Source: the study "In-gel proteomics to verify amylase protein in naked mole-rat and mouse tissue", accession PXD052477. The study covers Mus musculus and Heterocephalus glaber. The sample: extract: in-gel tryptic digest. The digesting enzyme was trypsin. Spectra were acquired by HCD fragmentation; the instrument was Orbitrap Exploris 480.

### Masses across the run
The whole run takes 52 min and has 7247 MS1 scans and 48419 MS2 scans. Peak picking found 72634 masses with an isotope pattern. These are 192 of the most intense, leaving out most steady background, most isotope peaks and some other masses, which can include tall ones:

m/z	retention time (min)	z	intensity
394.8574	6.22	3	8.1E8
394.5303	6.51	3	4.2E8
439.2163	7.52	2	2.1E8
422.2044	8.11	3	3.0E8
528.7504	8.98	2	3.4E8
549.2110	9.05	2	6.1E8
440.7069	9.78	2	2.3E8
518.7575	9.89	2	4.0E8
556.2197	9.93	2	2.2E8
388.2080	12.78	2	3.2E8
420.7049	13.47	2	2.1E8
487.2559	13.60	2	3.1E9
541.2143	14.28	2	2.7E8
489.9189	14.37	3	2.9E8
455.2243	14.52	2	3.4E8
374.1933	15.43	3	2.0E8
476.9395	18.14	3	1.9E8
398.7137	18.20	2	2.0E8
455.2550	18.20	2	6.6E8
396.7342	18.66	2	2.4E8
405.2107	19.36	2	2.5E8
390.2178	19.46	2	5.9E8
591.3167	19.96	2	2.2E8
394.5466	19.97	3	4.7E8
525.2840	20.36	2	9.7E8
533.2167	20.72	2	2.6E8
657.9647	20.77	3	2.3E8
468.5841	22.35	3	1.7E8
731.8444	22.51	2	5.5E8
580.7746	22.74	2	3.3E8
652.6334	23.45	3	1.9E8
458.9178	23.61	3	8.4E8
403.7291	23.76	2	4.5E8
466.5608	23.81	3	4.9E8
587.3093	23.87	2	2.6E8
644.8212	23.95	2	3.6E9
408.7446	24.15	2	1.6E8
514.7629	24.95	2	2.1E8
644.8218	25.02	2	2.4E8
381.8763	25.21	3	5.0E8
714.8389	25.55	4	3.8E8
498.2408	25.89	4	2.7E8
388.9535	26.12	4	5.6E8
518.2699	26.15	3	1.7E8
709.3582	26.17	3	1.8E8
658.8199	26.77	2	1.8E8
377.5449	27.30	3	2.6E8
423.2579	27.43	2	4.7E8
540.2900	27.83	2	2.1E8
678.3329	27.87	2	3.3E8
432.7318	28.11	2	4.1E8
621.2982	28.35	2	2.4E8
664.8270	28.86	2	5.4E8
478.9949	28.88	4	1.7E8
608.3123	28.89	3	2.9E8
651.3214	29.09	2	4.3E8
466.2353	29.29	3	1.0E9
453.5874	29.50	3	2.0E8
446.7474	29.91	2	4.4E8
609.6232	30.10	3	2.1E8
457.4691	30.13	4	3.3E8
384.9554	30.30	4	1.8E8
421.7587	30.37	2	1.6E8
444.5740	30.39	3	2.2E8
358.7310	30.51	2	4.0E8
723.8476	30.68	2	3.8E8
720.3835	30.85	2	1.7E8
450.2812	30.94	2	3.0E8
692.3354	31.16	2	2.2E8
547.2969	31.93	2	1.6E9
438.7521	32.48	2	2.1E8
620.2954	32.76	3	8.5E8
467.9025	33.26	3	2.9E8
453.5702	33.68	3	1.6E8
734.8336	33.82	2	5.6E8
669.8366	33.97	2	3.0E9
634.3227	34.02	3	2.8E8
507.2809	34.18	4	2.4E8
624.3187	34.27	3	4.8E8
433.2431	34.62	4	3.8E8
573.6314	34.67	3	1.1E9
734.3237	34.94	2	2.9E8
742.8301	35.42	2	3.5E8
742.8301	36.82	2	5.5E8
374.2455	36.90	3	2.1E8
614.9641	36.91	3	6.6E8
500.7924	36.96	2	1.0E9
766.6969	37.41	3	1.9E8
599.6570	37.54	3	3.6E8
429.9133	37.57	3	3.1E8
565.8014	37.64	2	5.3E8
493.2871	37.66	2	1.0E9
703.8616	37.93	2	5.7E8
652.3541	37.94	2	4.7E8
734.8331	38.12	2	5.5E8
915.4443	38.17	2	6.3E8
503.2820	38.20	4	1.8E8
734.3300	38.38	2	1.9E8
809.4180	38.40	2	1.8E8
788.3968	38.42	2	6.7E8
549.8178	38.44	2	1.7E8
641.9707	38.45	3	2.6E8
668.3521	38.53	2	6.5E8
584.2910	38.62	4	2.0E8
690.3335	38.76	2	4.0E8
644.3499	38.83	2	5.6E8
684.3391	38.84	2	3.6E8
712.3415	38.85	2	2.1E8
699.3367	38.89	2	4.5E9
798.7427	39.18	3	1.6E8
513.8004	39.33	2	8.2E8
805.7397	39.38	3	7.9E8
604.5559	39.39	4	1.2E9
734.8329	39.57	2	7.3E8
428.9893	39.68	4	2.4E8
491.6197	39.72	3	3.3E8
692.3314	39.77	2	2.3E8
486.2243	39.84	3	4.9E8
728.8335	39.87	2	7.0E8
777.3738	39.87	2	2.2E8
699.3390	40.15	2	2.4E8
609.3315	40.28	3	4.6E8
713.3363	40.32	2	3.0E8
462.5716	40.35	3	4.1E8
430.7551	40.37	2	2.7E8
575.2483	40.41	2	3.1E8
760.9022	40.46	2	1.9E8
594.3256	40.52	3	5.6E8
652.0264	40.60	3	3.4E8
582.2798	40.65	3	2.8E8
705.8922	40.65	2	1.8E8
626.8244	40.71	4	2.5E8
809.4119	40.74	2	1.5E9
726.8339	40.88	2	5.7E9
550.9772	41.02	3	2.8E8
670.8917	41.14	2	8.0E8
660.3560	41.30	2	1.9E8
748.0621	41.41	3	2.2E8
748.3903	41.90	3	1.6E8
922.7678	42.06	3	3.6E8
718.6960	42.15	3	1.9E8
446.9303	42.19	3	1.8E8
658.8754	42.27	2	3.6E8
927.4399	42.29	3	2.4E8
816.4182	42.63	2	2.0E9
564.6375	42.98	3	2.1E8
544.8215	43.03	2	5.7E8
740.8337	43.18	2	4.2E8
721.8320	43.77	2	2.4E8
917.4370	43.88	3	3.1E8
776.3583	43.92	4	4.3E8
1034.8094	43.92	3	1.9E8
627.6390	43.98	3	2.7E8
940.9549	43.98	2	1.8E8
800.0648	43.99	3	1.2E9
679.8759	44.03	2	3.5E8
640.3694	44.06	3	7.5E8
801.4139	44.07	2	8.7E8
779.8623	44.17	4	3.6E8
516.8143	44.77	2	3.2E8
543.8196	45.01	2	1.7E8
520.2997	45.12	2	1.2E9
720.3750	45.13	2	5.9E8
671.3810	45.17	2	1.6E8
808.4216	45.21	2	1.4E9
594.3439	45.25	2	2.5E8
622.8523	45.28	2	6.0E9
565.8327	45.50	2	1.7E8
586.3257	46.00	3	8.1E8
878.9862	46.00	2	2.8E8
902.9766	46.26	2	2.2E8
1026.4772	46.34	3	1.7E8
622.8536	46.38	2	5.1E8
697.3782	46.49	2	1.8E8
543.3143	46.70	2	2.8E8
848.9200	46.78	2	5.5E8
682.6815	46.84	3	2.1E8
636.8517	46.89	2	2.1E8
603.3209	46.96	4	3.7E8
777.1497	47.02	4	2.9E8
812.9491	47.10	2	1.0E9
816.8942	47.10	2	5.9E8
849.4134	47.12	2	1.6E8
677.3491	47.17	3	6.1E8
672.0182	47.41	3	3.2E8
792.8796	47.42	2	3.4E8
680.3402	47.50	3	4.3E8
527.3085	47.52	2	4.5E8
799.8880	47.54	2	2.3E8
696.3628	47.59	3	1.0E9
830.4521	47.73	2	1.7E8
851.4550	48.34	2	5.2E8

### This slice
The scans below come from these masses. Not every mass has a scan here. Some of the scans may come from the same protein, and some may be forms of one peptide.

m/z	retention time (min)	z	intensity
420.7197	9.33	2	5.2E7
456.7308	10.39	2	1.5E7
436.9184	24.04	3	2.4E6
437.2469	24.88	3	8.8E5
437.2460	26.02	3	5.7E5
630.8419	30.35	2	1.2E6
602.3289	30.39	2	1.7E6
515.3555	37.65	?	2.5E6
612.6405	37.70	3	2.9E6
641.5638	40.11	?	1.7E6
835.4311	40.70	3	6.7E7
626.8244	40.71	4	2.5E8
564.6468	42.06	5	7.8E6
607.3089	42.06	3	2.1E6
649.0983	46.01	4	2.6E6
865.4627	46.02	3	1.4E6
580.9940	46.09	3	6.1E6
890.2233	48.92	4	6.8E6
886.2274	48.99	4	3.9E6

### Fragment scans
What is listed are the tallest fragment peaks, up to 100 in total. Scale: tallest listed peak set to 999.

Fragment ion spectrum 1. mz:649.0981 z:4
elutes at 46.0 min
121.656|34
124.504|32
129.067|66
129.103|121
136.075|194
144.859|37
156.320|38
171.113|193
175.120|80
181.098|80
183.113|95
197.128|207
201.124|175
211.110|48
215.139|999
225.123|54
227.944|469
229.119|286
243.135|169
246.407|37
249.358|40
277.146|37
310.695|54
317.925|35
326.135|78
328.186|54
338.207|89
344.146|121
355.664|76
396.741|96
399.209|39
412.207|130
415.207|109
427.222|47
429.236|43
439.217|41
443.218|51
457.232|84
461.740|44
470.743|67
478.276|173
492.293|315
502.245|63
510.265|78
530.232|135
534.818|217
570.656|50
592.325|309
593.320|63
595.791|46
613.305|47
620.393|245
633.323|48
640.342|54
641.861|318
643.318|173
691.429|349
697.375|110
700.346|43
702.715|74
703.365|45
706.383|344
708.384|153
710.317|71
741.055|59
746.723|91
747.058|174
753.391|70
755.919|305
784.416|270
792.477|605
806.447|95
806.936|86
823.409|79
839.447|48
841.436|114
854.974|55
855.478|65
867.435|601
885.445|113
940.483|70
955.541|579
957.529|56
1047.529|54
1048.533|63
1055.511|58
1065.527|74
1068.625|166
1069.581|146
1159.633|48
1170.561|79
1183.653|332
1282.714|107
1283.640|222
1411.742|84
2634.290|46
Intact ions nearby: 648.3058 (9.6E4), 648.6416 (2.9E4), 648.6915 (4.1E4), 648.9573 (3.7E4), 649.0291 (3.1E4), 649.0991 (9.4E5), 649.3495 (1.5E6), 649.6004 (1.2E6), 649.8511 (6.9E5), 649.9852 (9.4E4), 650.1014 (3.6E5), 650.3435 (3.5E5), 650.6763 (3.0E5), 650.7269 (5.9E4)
Peak identities:
175.120 → y1
492.293 → y4
620.393 → y5
310.695 → y5 2+
691.429 → y6
792.477 → y7
396.741 → y7 2+
955.541 → y8
478.276 → y8 2+
1068.625 → y9
534.818 → y9 2+
1183.653 → y10
592.325 → y10 2+
1282.714 → y11
641.861 → y11 2+
1411.742 → y12
706.383 → y12 2+
755.919 → y13 2+
806.447 → y14 2+
854.974 → y15 2+
940.483 → y17 2+
708.384 → y19 3+
746.723 → y20 3+
784.416 → y21 3+
243.135 → b2
885.445 → b8
443.218 → b8 2+
697.375 → y12-H2O 2+
225.123 → b2-H2O
338.207 → b3-H2O
753.391 → b7-H2O
867.435 → b8-H2O
1065.527 → b10-H2O
215.139 → a2
171.113 → internal GL
183.113 → internal TV-H2O
201.124 → internal TV
229.119 → internal LD
326.135 → internal EVD-H2O
328.186 → internal VEV
344.146 → internal EVD
415.207 → internal SRGN
427.222 → internal PTVE
429.236 → internal ILDS
457.232 → internal EVDL
136.075 → imm(Y)
747.058 → y20 3+ isotope
855.478 → y15 2+ isotope
First choice: EILDSRGNPTVEVDLYTAKGLFR
Estimated confidence: confident
Protein: Gamma-enolase (Eno2, P17183, Mus musculus)

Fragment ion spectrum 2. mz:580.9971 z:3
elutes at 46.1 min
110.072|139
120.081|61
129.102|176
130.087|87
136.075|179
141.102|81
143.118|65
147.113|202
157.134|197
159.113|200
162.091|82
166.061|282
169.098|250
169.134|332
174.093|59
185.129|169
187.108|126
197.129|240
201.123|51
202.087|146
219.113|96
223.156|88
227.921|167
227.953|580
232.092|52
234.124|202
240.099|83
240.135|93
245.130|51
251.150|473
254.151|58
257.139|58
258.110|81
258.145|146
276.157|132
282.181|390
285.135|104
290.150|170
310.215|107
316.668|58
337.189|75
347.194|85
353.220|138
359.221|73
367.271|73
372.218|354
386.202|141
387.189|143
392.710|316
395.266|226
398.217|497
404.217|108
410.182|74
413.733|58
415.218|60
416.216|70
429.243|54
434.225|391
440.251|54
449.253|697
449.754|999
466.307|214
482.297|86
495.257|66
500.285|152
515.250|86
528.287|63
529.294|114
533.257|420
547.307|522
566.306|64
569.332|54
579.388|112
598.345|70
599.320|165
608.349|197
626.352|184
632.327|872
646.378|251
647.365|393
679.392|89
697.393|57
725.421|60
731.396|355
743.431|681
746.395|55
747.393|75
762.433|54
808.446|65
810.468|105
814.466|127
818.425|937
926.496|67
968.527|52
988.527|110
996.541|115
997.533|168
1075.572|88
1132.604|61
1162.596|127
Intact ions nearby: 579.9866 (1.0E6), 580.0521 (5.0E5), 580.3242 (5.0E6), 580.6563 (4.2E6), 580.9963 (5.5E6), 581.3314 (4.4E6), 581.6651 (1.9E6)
Peak identities:
147.113 → y1
276.157 → y2
404.217 → y3
533.257 → y4
632.327 → y5
316.668 → y5 2+
731.396 → y6
818.425 → y7
988.527 → y9
1075.572 → y10
1162.596 → y11
185.129 → b2
282.181 → b3
353.220 → b4
466.307 → b5
579.388 → b6
810.468 → b9
129.102 → y1-H2O
130.087 → y1-NH3
258.145 → y2-H2O
386.202 → y3-H2O
387.189 → y3-NH3
515.250 → y4-H2O
157.134 → a2
232.092 → internal SSG
240.135 → internal APA
395.266 → internal PALI
415.218 → internal SVVE
482.297 → internal PALIS
569.332 → internal PALISS
First choice: IAPALISSGISVVEQEK
Estimated confidence: confident
Protein: Gamma-enolase (Eno2, P17183, Mus musculus)

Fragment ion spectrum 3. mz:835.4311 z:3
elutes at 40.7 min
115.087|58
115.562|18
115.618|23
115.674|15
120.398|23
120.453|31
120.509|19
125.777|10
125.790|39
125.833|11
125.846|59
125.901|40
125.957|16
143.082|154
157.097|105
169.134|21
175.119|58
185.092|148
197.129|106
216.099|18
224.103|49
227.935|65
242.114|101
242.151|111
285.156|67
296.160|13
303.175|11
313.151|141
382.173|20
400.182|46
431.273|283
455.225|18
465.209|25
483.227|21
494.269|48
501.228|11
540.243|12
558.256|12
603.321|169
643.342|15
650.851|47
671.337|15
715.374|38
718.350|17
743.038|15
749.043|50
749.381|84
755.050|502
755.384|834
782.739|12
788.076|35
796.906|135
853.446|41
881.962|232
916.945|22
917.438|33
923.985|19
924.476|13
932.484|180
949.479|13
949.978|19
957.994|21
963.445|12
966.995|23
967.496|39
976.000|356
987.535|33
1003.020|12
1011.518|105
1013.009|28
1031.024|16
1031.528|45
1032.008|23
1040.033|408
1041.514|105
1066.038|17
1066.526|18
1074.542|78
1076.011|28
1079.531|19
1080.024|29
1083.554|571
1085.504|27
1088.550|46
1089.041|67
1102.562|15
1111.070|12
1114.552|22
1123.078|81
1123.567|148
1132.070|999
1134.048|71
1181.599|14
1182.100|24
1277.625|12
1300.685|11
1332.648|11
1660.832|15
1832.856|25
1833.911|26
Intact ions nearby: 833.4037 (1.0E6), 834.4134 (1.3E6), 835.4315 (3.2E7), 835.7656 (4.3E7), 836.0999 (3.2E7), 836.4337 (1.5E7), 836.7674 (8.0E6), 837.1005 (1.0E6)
Peak identities:
175.119 → y1
303.175 → y2
431.273 → y3
603.321 → y5
718.350 → y6
987.535 → y8
494.269 → y8 2+
1300.685 → y11
650.851 → y11 2+
715.374 → y12 2+
796.906 → y13 2+
853.446 → y14 2+
881.962 → y15 2+
932.484 → y16 2+
976.000 → y17 2+
1011.518 → y18 2+
1040.033 → y19 2+
1083.554 → y20 2+
1132.070 → y21 2+
755.050 → y21 3+
1181.599 → y22 2+
788.076 → y22 3+
143.082 → b2
242.151 → b3
966.995 → y17-H2O 2+
1031.024 → y19-H2O 2+
1074.542 → y20-H2O 2+
1123.567 → y21-NH3 2+
115.087 → a2
157.097 → internal PS-CO
169.134 → internal VP-CO
185.092 → internal PS
197.129 → internal VP
216.099 → internal SGA
224.103 → internal PSG-H2O
242.114 → internal PSG
313.151 → internal PSGA
400.182 → internal PSGAS
501.228 → internal PSGAST
755.384 → y21 3+ isotope
967.496 → y17-H2O 2+ isotope
1182.100 → y22 2+ isotope
First choice: AAVPSGASTGIYEALELRDGDKQR
Estimated confidence: confident
Protein: Gamma-enolase (Eno2, P17183, Mus musculus)

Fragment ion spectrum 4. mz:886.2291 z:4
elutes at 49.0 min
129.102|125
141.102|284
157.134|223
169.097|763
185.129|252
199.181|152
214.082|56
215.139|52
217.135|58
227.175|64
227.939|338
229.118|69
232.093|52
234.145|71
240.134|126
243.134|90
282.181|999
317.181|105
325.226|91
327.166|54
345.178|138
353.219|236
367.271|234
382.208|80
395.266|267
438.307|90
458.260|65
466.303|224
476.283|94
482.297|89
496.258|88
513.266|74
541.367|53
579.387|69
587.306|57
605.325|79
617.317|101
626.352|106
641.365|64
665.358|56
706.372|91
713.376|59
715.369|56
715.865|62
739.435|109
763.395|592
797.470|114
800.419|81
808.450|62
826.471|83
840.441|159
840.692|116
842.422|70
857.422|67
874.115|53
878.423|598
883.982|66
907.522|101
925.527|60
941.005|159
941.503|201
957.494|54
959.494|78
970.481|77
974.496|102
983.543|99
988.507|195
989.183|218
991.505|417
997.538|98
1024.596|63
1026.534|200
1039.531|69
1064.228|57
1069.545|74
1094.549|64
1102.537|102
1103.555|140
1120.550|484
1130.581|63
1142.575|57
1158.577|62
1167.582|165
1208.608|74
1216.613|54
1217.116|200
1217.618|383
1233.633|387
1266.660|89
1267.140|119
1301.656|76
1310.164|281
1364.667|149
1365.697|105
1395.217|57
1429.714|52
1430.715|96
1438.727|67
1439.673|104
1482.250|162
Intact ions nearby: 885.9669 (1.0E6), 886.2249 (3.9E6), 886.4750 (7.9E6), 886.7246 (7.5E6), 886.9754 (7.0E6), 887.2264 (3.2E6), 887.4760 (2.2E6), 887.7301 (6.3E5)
Compared with scan 2, this peptide measures about 1800.92 Da heavier. The peaks in common include that scan's b2, b3, b4, b5 and b6. Moved by the same mass, divided by the ion's charge: that scan's y5 2+ to 1217.116 (y21 2+ here).
Peak identities:
234.145 → y2
476.283 → y4
605.325 → y5
706.372 → y6
763.395 → y7
878.423 → y8
991.505 → y9
496.258 → y9 2+
1120.550 → y10
1233.633 → y11
617.317 → y11 2+
1364.667 → y12
1167.582 → y20 2+
1217.116 → y21 2+
1310.164 → y23 2+
1395.217 → y25 2+
1438.727 → y26 2+
959.494 → y26 3+
1482.250 → y27 2+
988.507 → y27 3+
185.129 → b2
282.181 → b3
353.219 → b4
466.303 → b5
579.387 → b6
129.102 → y1-H2O
345.178 → y6-NH3 2+
1102.537 → y10-H2O
1216.613 → y11-NH3
1094.549 → y19-NH3 2+
1158.577 → y20-H2O 2+
1208.608 → y21-NH3 2+
1301.656 → y23-NH3 2+
157.134 → a2
325.226 → a4
438.307 → a5
141.102 → internal AP-CO
169.097 → internal AP
199.181 → internal LI-CO
214.082 → internal SSG-H2O
215.139 → internal LE-CO
227.175 → internal LI
229.118 → internal VE
232.093 → internal SSG
240.134 → internal APA
243.134 → internal LE
395.266 → internal PALI
482.297 → internal PALIS
1217.618 → y21 2+ isotope
First choice: IAPALISSGISVVEQEKLDNLMLELDGTENKSK
Estimated confidence: fairly confident
Protein: Gamma-enolase (Eno2, P17183, Mus musculus)

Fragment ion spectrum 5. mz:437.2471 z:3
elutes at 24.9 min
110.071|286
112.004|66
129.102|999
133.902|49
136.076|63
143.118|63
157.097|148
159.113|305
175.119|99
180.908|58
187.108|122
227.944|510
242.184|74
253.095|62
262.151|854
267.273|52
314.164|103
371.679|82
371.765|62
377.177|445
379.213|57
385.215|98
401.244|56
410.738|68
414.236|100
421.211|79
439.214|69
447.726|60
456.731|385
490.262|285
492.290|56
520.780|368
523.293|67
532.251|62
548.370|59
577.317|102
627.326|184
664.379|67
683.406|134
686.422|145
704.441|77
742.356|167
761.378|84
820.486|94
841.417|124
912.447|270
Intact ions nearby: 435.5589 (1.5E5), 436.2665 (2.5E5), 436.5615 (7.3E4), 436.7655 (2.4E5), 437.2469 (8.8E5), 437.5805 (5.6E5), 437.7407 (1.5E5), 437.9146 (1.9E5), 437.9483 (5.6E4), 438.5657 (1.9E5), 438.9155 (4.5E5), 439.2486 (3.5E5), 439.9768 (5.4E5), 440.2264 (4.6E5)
Peak identities:
175.119 → y1
262.151 → y2
377.177 → y3
490.262 → y4
627.326 → y5
314.164 → y5 2+
742.356 → y6
371.679 → y6 2+
841.417 → y7
421.211 → y7 2+
912.447 → y8
456.731 → y8 2+
520.780 → y9 2+
577.317 → y10 2+
385.215 → y10 3+
157.097 → b2
683.406 → b7
410.738 → b8 2+
447.726 → y8-H2O 2+
129.102 → a2
242.184 → a3
253.095 → internal DH
414.236 → internal KAVD
110.071 → imm(H)
First choice: GVLKAVDHIN(deam)SR
Estimated confidence: confident
Protein: Gamma-enolase (Eno2, P17183, Mus musculus)

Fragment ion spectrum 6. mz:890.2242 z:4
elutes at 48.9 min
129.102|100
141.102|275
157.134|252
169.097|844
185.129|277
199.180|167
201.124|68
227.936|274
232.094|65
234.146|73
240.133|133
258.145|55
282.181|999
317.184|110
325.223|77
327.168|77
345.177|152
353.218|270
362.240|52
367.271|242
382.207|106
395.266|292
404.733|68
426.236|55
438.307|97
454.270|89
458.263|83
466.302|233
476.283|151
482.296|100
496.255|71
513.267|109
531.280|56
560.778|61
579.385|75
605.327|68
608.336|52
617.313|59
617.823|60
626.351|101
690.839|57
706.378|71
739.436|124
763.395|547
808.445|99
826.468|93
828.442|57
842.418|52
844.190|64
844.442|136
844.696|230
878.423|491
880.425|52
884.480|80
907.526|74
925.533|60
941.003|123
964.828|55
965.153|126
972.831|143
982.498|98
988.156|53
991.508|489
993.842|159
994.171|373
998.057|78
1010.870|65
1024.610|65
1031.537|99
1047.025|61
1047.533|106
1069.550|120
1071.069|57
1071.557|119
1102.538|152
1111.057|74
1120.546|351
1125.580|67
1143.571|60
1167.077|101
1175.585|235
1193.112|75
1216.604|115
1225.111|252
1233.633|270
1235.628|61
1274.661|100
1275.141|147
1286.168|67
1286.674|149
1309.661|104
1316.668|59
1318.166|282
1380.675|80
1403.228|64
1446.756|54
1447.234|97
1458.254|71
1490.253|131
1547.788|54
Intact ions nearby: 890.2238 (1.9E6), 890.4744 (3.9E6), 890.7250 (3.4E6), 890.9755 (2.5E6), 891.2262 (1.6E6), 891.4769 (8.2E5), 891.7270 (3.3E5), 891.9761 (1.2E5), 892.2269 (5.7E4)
Compared with scan 4, the neutral mass is about 15.98 Da heavier. Shared peaks include that scan's y6, y7, y8, y9, y9 2+, y10, y11 and y11 2+. Moved by the same mass, divided by the ion's charge: scan 4's y12 to 1380.675, y20 2+ to 1175.585, y21 2+ to 1225.111, y23 2+ to 1318.166, y25 2+ to 1403.228.
Peak identities:
234.146 → y2
362.240 → y3
476.283 → y4
605.327 → y5
706.378 → y6
763.395 → y7
382.207 → y7 2+
878.423 → y8
991.508 → y9
496.255 → y9 2+
1120.546 → y10
560.778 → y10 2+
1233.633 → y11
617.313 → y11 2+
1380.675 → y12
690.839 → y12 2+
982.498 → y17 2+
1047.025 → y18 2+
1111.057 → y19 2+
1175.585 → y20 2+
1225.111 → y21 2+
1274.661 → y22 2+
1318.166 → y23 2+
1403.228 → y25 2+
1446.756 → y26 2+
964.828 → y26 3+
1490.253 → y27 2+
993.842 → y27 3+
1031.537 → y28 3+
844.190 → y31 4+
185.129 → b2
282.181 → b3
353.218 → b4
466.302 → b5
579.385 → b6
129.102 → y1-H2O
345.177 → y6-NH3 2+
1102.538 → y10-H2O
1216.604 → y11-NH3
1316.668 → y12-CH4SO
1143.571 → y20-CH4SO 2+
1167.077 → y20-NH3 2+
1193.112 → y21-CH4SO 2+
1286.168 → y23-CH4SO 2+
1309.661 → y23-NH3 2+
1458.254 → y27-CH4SO 2+
157.134 → a2
325.223 → a4
438.307 → a5
141.102 → internal AP-CO
169.097 → internal AP
201.124 → internal IS
232.094 → internal SSG
240.133 → internal APA
258.145 → internal EK
395.266 → internal PALI
482.296 → internal PALIS
844.442 → y31 4+ isotope
844.696 → y31 4+ 2nd isotope
994.171 → y27 3+ isotope
1047.533 → y18 2+ isotope
1286.674 → y23-CH4SO 2+ isotope
First choice: IAPALISSGISVVEQEKLDNLM(ox)LELDGTENKSK
Estimated confidence: confident
Protein: Gamma-enolase (Eno2, P17183, Mus musculus)

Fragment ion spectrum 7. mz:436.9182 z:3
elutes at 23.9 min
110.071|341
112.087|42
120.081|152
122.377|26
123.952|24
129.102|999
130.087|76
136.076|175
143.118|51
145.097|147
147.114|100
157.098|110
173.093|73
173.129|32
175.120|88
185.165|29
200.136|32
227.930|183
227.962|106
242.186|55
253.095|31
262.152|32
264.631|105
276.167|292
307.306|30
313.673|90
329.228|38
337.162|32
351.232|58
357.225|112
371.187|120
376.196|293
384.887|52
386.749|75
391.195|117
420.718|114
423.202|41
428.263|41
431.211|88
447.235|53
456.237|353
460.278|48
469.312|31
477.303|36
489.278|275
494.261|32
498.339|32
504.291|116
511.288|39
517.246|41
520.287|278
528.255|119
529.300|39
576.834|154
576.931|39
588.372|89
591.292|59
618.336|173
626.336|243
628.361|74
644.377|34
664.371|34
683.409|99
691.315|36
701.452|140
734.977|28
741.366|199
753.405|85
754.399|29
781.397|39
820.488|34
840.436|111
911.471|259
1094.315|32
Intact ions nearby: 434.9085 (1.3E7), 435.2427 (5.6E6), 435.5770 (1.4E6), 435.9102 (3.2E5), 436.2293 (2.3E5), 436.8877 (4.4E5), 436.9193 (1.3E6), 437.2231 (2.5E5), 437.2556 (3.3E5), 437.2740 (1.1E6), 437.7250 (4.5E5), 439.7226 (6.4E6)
Against scan 5, the neutral mass is about 0.99 Da lighter. The peaks in common include that scan's b2, b7, y1 and y2. Shifted by that mass, divided by the ion's charge: that scan's y3 to 376.196, y4 to 489.278, y5 to 626.336, y5 2+ to 313.673, y6 to 741.366.
Peak identities:
175.120 → y1
262.152 → y2
376.196 → y3
489.278 → y4
626.336 → y5
313.673 → y5 2+
741.366 → y6
371.187 → y6 2+
840.436 → y7
420.718 → y7 2+
911.471 → y8
456.237 → y8 2+
520.287 → y9 2+
576.834 → y10 2+
384.887 → y10 3+
157.098 → b2
469.312 → b5
683.409 → b7
447.235 → y8-H2O 2+
511.288 → y9-H2O 2+
129.102 → a2
242.186 → a3
253.095 → internal DH
423.202 → internal AVDH
110.071 → imm(H)
112.087 → imm(R-NH3)
First choice: GVLKAVDHINSR
Estimated confidence: confident
Protein: Gamma-enolase (Eno2, P17183, Mus musculus)
Further peaks fit a co-eluting peptide: RSLFNYHDTR, 3+, precursor 436.89. Ions: y2 276.167, b3 357.225, y3 391.195, b4 504.291, y4 528.255, b5 618.336, y5 691.315, b6 781.397

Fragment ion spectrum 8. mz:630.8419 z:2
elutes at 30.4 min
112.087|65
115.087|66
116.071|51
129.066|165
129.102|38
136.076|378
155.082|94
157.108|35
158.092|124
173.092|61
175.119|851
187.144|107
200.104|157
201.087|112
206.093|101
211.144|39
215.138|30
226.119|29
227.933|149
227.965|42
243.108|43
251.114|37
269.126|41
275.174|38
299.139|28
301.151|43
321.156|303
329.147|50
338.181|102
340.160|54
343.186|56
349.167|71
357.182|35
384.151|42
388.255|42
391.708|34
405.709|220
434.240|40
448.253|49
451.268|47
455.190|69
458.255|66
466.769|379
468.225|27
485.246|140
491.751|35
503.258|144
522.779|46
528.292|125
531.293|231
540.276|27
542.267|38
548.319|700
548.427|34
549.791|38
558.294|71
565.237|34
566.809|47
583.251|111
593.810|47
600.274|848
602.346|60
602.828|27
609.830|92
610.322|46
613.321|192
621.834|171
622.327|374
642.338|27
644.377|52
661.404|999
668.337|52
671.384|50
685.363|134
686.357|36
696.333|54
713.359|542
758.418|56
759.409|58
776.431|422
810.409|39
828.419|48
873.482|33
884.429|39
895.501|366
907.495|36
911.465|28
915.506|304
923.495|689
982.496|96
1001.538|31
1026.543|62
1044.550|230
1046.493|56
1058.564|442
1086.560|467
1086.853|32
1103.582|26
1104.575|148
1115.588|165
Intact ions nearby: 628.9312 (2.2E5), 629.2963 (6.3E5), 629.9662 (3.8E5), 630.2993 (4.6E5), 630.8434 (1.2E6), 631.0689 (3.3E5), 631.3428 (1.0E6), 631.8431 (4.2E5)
Peak identities:
175.119 → y1
338.181 → y2
451.268 → y3
548.319 → y4
661.404 → y5
776.431 → y6
466.769 → y7 2+
531.293 → y8 2+
566.809 → y9 2+
129.066 → b2
200.104 → b3
329.147 → b4
485.246 → b5
600.274 → b6
713.359 → b7
357.182 → b7 2+
810.409 → b8
405.709 → b8 2+
923.495 → b9
1086.560 → b10
157.108 → y1-H2O
158.092 → y1-NH3
321.156 → y2-NH3
434.240 → y3-NH3
644.377 → y5-NH3
758.418 → y6-H2O
759.409 → y6-NH3
915.506 → y7-NH3
458.255 → y7-NH3 2+
1044.550 → y8-NH3
522.779 → y8-NH3 2+
1115.588 → y9-NH3
558.294 → y9-NH3 2+
593.810 → y10-NH3 2+
468.225 → b5-NH3
583.251 → b6-NH3
696.333 → b7-NH3
301.151 → a4
685.363 → a7
895.501 → a9
1058.564 → a10
621.834 → precursor-H2O 2+
622.327 → precursor-NH3 2+
173.092 → internal AE-CO
201.087 → internal AE
211.144 → internal LP
112.087 → imm(R-NH3)
136.076 → imm(Y)
First choice: GAAERDLPLYR
Estimated confidence: confident
Protein: Gamma-enolase (Eno2, P17183, Mus musculus)

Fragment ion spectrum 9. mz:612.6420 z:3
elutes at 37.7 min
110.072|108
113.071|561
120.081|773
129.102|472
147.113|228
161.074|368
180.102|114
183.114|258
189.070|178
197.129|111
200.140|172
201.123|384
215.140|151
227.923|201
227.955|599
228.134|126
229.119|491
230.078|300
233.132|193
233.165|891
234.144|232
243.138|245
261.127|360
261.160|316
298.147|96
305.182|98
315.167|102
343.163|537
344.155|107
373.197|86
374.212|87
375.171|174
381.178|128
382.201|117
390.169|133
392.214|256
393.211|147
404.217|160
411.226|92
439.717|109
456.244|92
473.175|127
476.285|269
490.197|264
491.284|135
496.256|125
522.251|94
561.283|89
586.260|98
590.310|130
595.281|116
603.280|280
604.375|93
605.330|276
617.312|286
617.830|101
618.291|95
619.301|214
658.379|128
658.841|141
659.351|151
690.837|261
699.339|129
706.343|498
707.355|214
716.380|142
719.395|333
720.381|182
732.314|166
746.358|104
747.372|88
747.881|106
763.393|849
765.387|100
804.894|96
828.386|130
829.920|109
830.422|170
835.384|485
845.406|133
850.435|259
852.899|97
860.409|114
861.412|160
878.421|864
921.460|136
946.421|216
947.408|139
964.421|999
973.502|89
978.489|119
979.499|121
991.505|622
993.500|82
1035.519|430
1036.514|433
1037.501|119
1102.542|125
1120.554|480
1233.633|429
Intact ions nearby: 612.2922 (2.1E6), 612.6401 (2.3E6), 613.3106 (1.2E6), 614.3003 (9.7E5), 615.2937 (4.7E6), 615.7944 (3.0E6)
Compared with scan 6, this peptide measures about 1721.96 Da lighter. Shared peaks include that scan's y7 2+, y8, y9, y9 2+, y10, y11, y11 2+ and y12 2+.
Peak identities:
147.113 → y1
234.144 → y2
476.285 → y4
605.330 → y5
763.393 → y7
382.201 → y7 2+
878.421 → y8
439.717 → y8 2+
991.505 → y9
496.256 → y9 2+
1120.554 → y10
1233.633 → y11
617.312 → y11 2+
690.837 → y12 2+
747.372 → y13 2+
229.119 → b2
343.163 → b3
456.244 → b4
603.280 → b5
845.406 → b7
129.102 → y1-H2O
746.358 → y7-NH3
373.197 → y7-H2O 2+
860.409 → y8-H2O
973.502 → y9-H2O
1102.542 → y10-H2O
658.841 → y12-CH4SO 2+
852.899 → y15-H2O 2+
586.260 → b5-NH3
699.339 → b6-NH3
828.386 → b7-NH3
201.123 → a2
315.167 → a3
374.212 → internal LM(ox)L
375.171 → internal NLM(ox)
390.169 → internal M(ox)LE
490.197 → internal DNLM(ox)
747.881 → y13 2+ isotope
First choice: LDNLM(ox)LELDGTENKSK
Estimated confidence: confident
Protein: Gamma-enolase (Eno2, P17183, Mus musculus)

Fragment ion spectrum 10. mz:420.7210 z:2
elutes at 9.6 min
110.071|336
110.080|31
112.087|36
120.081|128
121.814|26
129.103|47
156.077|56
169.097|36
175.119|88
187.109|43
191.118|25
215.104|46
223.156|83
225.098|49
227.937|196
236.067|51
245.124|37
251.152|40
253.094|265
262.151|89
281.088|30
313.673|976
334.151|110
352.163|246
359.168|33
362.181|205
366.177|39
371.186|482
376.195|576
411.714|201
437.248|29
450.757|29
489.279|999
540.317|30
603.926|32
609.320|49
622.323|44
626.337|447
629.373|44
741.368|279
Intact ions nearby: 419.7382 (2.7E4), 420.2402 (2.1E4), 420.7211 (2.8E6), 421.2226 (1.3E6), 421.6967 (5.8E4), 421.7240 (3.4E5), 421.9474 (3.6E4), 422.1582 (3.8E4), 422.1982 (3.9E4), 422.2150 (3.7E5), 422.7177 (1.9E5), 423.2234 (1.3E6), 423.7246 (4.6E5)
Relative to scan 7, the neutral mass is about 468.31 Da lighter. Recurring here: that scan's y1, y2, y3, y4, y5, y5 2+, y6 and y6 2+. Shifted by that mass: that scan's b7 to 215.104 (b2 here).
Peak identities:
175.119 → y1
262.151 → y2
376.195 → y3
489.279 → y4
626.337 → y5
313.673 → y5 2+
741.368 → y6
371.186 → y6 2+
215.104 → b2
352.163 → b3
245.124 → y2-NH3
359.168 → y3-NH3
362.181 → y6-H2O 2+
334.151 → b3-H2O
187.109 → a2
411.714 → precursor-H2O 2+
223.156 → internal HI-CO
225.098 → internal DH-CO
251.152 → internal HI
253.094 → internal DH
366.177 → internal DHI
110.071 → imm(H)
112.087 → imm(R-NH3)
First choice: VDHINSR
Estimated confidence: confident
Protein: Gamma-enolase (Eno2, P17183, Mus musculus)

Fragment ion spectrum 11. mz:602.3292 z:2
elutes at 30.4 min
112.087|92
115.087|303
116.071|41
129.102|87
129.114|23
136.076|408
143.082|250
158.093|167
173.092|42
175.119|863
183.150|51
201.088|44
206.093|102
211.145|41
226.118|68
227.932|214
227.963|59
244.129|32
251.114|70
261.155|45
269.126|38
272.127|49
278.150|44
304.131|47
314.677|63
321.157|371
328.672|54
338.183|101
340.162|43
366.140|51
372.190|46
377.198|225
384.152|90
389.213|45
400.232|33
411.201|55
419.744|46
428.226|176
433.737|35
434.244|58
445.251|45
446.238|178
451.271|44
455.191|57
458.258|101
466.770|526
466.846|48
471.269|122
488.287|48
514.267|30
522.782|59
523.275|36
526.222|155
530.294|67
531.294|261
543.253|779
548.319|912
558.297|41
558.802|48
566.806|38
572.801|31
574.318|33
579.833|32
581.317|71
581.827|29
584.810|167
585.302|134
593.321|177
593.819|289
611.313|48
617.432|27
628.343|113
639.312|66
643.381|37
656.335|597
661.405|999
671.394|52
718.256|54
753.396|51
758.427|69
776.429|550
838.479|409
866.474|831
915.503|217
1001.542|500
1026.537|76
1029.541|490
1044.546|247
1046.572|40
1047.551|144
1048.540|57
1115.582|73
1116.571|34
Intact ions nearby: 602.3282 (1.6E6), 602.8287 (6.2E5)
Compared with scan 8, the neutral mass is about 57.03 Da lighter. Recurring here: that scan's y2, y3, y4, y5, y6, y7 2+, y8 2+ and y9 2+. Moved by the same mass: scan 8's b3 to 143.082 (b2 here), b4 to 272.127 (b3 here), b5 to 428.226 (b4 here), b6 to 543.253 (b5 here), b7 to 656.335 (b6 here).
Peak identities:
175.119 → y1
338.183 → y2
451.271 → y3
548.319 → y4
661.405 → y5
776.429 → y6
466.770 → y7 2+
531.294 → y8 2+
566.806 → y9 2+
143.082 → b2
272.127 → b3
428.226 → b4
543.253 → b5
656.335 → b6
328.672 → b6 2+
753.396 → b7
377.198 → b7 2+
866.474 → b8
433.737 → b8 2+
1029.541 → b9
158.093 → y1-NH3
321.157 → y2-NH3
434.244 → y3-NH3
758.427 → y6-H2O
915.503 → y7-NH3
458.258 → y7-NH3 2+
1044.546 → y8-NH3
522.782 → y8-NH3 2+
1115.582 → y9-NH3
558.297 → y9-NH3 2+
411.201 → b4-NH3
526.222 → b5-NH3
639.312 → b6-NH3
115.087 → a2
244.129 → a3
400.232 → a4
628.343 → a6
838.479 → a8
1001.542 → a9
593.321 → precursor-H2O 2+
593.819 → precursor-NH3 2+
173.092 → internal AE-CO
183.150 → internal LP-CO
201.088 → internal AE
211.145 → internal LP
112.087 → imm(R-NH3)
129.114 → imm(R)
136.076 → imm(Y)
558.802 → y9-NH3 2+ isotope
First choice: AAERDLPLYR
Estimated confidence: confident
Protein: Gamma-enolase (Eno2, P17183, Mus musculus)

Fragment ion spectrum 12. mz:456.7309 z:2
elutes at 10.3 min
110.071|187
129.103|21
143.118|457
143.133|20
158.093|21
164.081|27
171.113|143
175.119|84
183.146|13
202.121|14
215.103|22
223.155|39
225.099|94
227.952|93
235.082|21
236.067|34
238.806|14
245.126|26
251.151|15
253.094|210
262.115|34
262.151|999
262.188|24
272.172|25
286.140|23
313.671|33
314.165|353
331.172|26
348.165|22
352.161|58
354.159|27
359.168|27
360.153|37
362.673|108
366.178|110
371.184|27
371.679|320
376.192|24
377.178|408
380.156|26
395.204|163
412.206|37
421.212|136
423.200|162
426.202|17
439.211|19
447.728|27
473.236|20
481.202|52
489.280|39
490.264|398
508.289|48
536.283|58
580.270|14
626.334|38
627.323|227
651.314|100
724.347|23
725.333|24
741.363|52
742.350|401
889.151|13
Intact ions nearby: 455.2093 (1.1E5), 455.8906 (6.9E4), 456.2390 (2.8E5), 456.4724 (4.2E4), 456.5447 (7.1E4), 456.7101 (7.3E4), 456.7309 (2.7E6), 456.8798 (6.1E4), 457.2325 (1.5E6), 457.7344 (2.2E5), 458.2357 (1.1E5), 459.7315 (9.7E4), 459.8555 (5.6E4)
Compared with scan 5, this peptide measures about 397.27 Da lighter. Shared peaks include scan 5's y2, y3, y4, y5, y5 2+, y6, y6 2+ and y7 2+. Shifted by that mass: scan 5's b7 to 286.140 (b3 here).
Peak identities:
175.119 → y1
262.151 → y2
377.178 → y3
490.264 → y4
627.323 → y5
314.165 → y5 2+
742.350 → y6
371.679 → y6 2+
421.212 → y7 2+
171.113 → b2
286.140 → b3
423.200 → b4
536.283 → b5
651.314 → b6
158.093 → y1-NH3
245.126 → y2-NH3
359.168 → y3-H2O
360.153 → y3-NH3
473.236 → y4-NH3
362.673 → y6-H2O 2+
412.206 → y7-H2O 2+
143.118 → a2
395.204 → a4
508.289 → a5
447.728 → precursor-H2O 2+
215.103 → internal VD
223.155 → internal HI-CO
225.099 → internal DH-CO
251.151 → internal HI
253.094 → internal DH
352.161 → internal VDH
366.178 → internal DHI
481.202 → internal DHIN(deam)
110.071 → imm(H)
First choice: AVDHIN(deam)SR
Estimated confidence: confident
Protein: Gamma-enolase (Eno2, P17183, Mus musculus)

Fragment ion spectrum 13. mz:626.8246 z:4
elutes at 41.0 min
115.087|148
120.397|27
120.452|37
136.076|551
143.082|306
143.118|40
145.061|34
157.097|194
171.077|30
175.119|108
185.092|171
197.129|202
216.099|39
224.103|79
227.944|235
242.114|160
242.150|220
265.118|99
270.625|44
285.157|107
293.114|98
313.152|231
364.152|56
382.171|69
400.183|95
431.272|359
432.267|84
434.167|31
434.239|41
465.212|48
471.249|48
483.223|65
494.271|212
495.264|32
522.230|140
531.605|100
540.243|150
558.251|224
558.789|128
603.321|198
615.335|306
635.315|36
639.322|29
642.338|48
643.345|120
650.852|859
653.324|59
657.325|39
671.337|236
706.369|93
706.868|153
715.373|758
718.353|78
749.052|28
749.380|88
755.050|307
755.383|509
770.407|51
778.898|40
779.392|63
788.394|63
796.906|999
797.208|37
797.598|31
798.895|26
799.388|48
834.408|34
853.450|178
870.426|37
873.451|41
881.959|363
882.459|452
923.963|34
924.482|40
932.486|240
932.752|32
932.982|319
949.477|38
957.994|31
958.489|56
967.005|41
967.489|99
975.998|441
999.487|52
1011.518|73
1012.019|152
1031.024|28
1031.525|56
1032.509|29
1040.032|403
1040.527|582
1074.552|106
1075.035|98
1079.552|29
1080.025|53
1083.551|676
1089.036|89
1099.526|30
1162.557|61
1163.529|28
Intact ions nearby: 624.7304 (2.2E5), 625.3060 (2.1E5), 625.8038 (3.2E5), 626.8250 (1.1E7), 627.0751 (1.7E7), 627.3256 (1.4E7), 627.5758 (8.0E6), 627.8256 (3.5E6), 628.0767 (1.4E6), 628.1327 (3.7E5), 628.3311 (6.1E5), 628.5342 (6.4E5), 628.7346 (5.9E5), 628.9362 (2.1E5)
The same neutral mass as scan 3, at another charge and at about the same time. Recurring here: that scan's y14 2+, y15 2+, y16 2+, y17 2+, y18 2+, y19 2+, y20 2+ and y21 3+.
Peak identities:
175.119 → y1
431.272 → y3
603.321 → y5
718.353 → y6
494.271 → y8 2+
558.789 → y9 2+
615.335 → y10 2+
650.852 → y11 2+
434.239 → y11 3+
715.373 → y12 2+
796.906 → y13 2+
531.605 → y13 3+
853.450 → y14 2+
881.959 → y15 2+
932.486 → y16 2+
975.998 → y17 2+
1011.518 → y18 2+
1040.032 → y19 2+
1083.551 → y20 2+
755.050 → y21 3+
143.082 → b2
242.150 → b3
799.388 → b10
642.338 → y11-NH3 2+
706.369 → y12-H2O 2+
788.394 → y13-NH3 2+
873.451 → y15-NH3 2+
923.963 → y16-NH3 2+
967.489 → y17-NH3 2+
1031.024 → y19-H2O 2+
1075.035 → y20-NH3 2+
115.087 → a2
145.061 → internal SG
157.097 → internal PS-CO
185.092 → internal PS
197.129 → internal VP
216.099 → internal SGA
224.103 → internal PSG-H2O
242.114 → internal PSG
265.118 → internal YE-CO
293.114 → internal YE
313.152 → internal PSGA
364.152 → internal YEA
400.183 → internal PSGAS
136.076 → imm(Y)
706.868 → y12-H2O 2+ isotope
755.383 → y21 3+ isotope
882.459 → y15 2+ isotope
932.982 → y16 2+ isotope
1012.019 → y18 2+ isotope
1031.525 → y19-H2O 2+ isotope
1040.527 → y19 2+ isotope
First choice: AAVPSGASTGIYEALELRDGDKQR
Estimated confidence: confident
Protein: Gamma-enolase (Eno2, P17183, Mus musculus)

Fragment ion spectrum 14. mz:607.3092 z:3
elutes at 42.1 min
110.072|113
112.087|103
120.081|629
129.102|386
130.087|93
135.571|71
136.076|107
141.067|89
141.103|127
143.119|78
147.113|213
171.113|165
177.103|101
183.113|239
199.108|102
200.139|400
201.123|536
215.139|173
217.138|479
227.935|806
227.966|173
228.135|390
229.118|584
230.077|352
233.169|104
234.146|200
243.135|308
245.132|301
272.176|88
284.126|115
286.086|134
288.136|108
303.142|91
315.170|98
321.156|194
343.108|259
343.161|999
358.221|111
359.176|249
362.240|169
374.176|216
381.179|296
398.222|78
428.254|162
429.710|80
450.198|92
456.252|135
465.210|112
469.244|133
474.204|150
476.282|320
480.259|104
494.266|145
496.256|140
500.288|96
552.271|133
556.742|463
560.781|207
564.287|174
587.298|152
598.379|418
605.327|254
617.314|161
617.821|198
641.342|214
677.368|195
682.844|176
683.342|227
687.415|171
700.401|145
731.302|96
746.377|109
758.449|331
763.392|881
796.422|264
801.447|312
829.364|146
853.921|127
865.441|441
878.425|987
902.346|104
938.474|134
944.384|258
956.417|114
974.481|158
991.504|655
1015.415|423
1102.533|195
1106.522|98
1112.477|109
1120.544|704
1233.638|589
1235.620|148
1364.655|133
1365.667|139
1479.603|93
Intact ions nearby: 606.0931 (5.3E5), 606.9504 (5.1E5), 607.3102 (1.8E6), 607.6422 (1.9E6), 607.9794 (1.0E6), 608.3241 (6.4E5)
Relative to scan 9, this peptide measures about 16.00 Da lighter. Recurring here: scan 9's y5, y7, y8, y9, y9 2+, y10, y11 and y11 2+. Shifted by that mass, divided by the ion's charge: scan 9's y12 2+ to 682.844.
Peak identities:
147.113 → y1
234.146 → y2
362.240 → y3
476.282 → y4
605.327 → y5
763.392 → y7
878.425 → y8
991.504 → y9
496.256 → y9 2+
1120.544 → y10
560.781 → y10 2+
1233.638 → y11
617.314 → y11 2+
1364.655 → y12
682.844 → y12 2+
853.921 → y15 2+
229.118 → b2
343.161 → b3
456.252 → b4
129.102 → y1-H2O
130.087 → y1-NH3
746.377 → y7-NH3
974.481 → y9-NH3
1102.533 → y10-H2O
552.271 → y10-NH3 2+
683.342 → b6-NH3
201.123 → a2
315.170 → a3
359.176 → internal NLM
374.176 → internal MLE
474.204 → internal DNLM
617.821 → y11 2+ isotope
1365.667 → y12 isotope
First choice: LDNLMLELDGTENKSK
Estimated confidence: confident
Protein: Gamma-enolase (Eno2, P17183, Mus musculus)

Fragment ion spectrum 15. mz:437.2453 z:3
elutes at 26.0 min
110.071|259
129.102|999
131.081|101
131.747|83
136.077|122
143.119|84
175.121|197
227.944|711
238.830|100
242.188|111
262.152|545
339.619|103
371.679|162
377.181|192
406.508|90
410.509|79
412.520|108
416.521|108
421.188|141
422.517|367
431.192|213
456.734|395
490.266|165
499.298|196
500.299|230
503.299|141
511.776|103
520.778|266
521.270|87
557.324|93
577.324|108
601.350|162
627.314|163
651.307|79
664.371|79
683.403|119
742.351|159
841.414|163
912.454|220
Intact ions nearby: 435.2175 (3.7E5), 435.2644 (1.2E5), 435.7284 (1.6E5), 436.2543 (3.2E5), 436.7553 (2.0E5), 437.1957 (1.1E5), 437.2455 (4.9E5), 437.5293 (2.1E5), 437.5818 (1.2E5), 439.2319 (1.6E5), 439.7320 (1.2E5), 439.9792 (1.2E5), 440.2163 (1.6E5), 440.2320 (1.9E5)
The same precursor as scan 5. The peaks in common include scan 5's y5, y6, y6 2+, y7, y8, y8 2+, y9 2+ and y10 2+.
Peak identities:
175.121 → y1
262.152 → y2
377.181 → y3
490.266 → y4
627.314 → y5
742.351 → y6
371.679 → y6 2+
841.414 → y7
912.454 → y8
456.734 → y8 2+
520.778 → y9 2+
577.324 → y10 2+
683.403 → b7
511.776 → y9-H2O 2+
129.102 → a2
242.188 → a3
110.071 → imm(H)
First choice: GVLKAVDHIN(deam)SR
Estimated confidence: confident
Protein: Gamma-enolase (Eno2, P17183, Mus musculus)

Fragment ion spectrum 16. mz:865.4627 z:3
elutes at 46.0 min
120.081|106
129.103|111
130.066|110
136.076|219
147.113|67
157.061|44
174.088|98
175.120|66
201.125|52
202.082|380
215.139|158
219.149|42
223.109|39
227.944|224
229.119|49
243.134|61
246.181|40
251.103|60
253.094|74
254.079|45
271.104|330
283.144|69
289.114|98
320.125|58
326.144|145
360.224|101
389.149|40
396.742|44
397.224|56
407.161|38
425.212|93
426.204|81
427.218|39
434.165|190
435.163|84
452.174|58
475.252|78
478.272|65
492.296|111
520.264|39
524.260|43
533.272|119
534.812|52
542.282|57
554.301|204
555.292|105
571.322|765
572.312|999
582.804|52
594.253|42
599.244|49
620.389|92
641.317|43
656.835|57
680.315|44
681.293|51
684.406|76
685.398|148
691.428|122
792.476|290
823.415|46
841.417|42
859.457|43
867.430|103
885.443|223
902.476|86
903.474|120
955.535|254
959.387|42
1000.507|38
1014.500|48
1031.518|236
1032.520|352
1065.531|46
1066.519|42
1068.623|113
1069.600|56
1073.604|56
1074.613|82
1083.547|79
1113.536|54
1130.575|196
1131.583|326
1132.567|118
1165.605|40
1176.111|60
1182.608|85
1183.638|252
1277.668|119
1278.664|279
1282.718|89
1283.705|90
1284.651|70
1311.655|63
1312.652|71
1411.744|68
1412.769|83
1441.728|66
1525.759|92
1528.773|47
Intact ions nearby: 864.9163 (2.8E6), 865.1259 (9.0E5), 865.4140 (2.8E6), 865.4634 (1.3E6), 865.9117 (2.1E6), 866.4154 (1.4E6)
Peak identities:
175.120 → y1
492.296 → y4
620.389 → y5
691.428 → y6
792.476 → y7
396.742 → y7 2+
955.535 → y8
478.272 → y8 2+
1068.623 → y9
534.812 → y9 2+
1183.638 → y10
1282.718 → y11
1411.744 → y12
1176.111 → y21 2+
243.134 → b2
885.443 → b8
1083.547 → b10
542.282 → b10 2+
1182.608 → b11
1311.655 → b12
1525.759 → b14
903.474 → y16-NH3 2+
867.430 → b8-H2O
1065.531 → b10-H2O
1066.519 → b10-NH3
533.272 → b10-H2O 2+
1165.605 → b11-NH3
582.804 → b11-H2O 2+
215.139 → a2
859.457 → precursor-NH3 3+
427.218 → internal PTVE
641.317 → internal PTVEVD
120.081 → imm(F)
136.076 → imm(Y)
1312.652 → b12 isotope
First choice: EILDSRGNPTVEVDLYTAKGLFR selected as M+1
Estimated confidence: confident
Protein: Gamma-enolase (Eno2, P17183, Mus musculus)

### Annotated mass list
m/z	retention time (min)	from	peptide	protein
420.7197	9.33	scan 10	VDHINSR	Eno2
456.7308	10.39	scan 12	AVDHIN(deam)SR	Eno2
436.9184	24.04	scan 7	GVLKAVDHINSR	Eno2
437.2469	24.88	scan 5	GVLKAVDHIN(deam)SR	Eno2
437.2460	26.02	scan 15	GVLKAVDHIN(deam)SR	Eno2
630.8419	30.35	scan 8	GAAERDLPLYR	Eno2
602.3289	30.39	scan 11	AAERDLPLYR	Eno2
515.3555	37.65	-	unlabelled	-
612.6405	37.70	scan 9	LDNLM(ox)LELDGTENKSK	Eno2
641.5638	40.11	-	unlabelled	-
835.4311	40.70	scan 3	AAVPSGASTGIYEALELRDGDKQR	Eno2
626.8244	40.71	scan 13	AAVPSGASTGIYEALELRDGDKQR	Eno2
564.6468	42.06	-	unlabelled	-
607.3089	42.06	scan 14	LDNLMLELDGTENKSK	Eno2
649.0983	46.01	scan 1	EILDSRGNPTVEVDLYTAKGLFR	Eno2
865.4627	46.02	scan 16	EILDSRGNPTVEVDLYTAKGLFR selected as M+1	Eno2
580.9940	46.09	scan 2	IAPALISSGISVVEQEK	Eno2
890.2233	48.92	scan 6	IAPALISSGISVVEQEKLDNLM(ox)LELDGTENKSK	Eno2
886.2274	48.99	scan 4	IAPALISSGISVVEQEKLDNLMLELDGTENKSK	Eno2

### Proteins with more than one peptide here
- Scans 1, 2, 3, 4, 5, 6, 7, 8, 9, 10, 11, 12, 13, 14, 15 and 16: 10 peptides of Gamma-enolase (Eno2, P17183, Mus musculus). These scans cover residues 10-56, 61-105 and 122-132 of its 434 residues.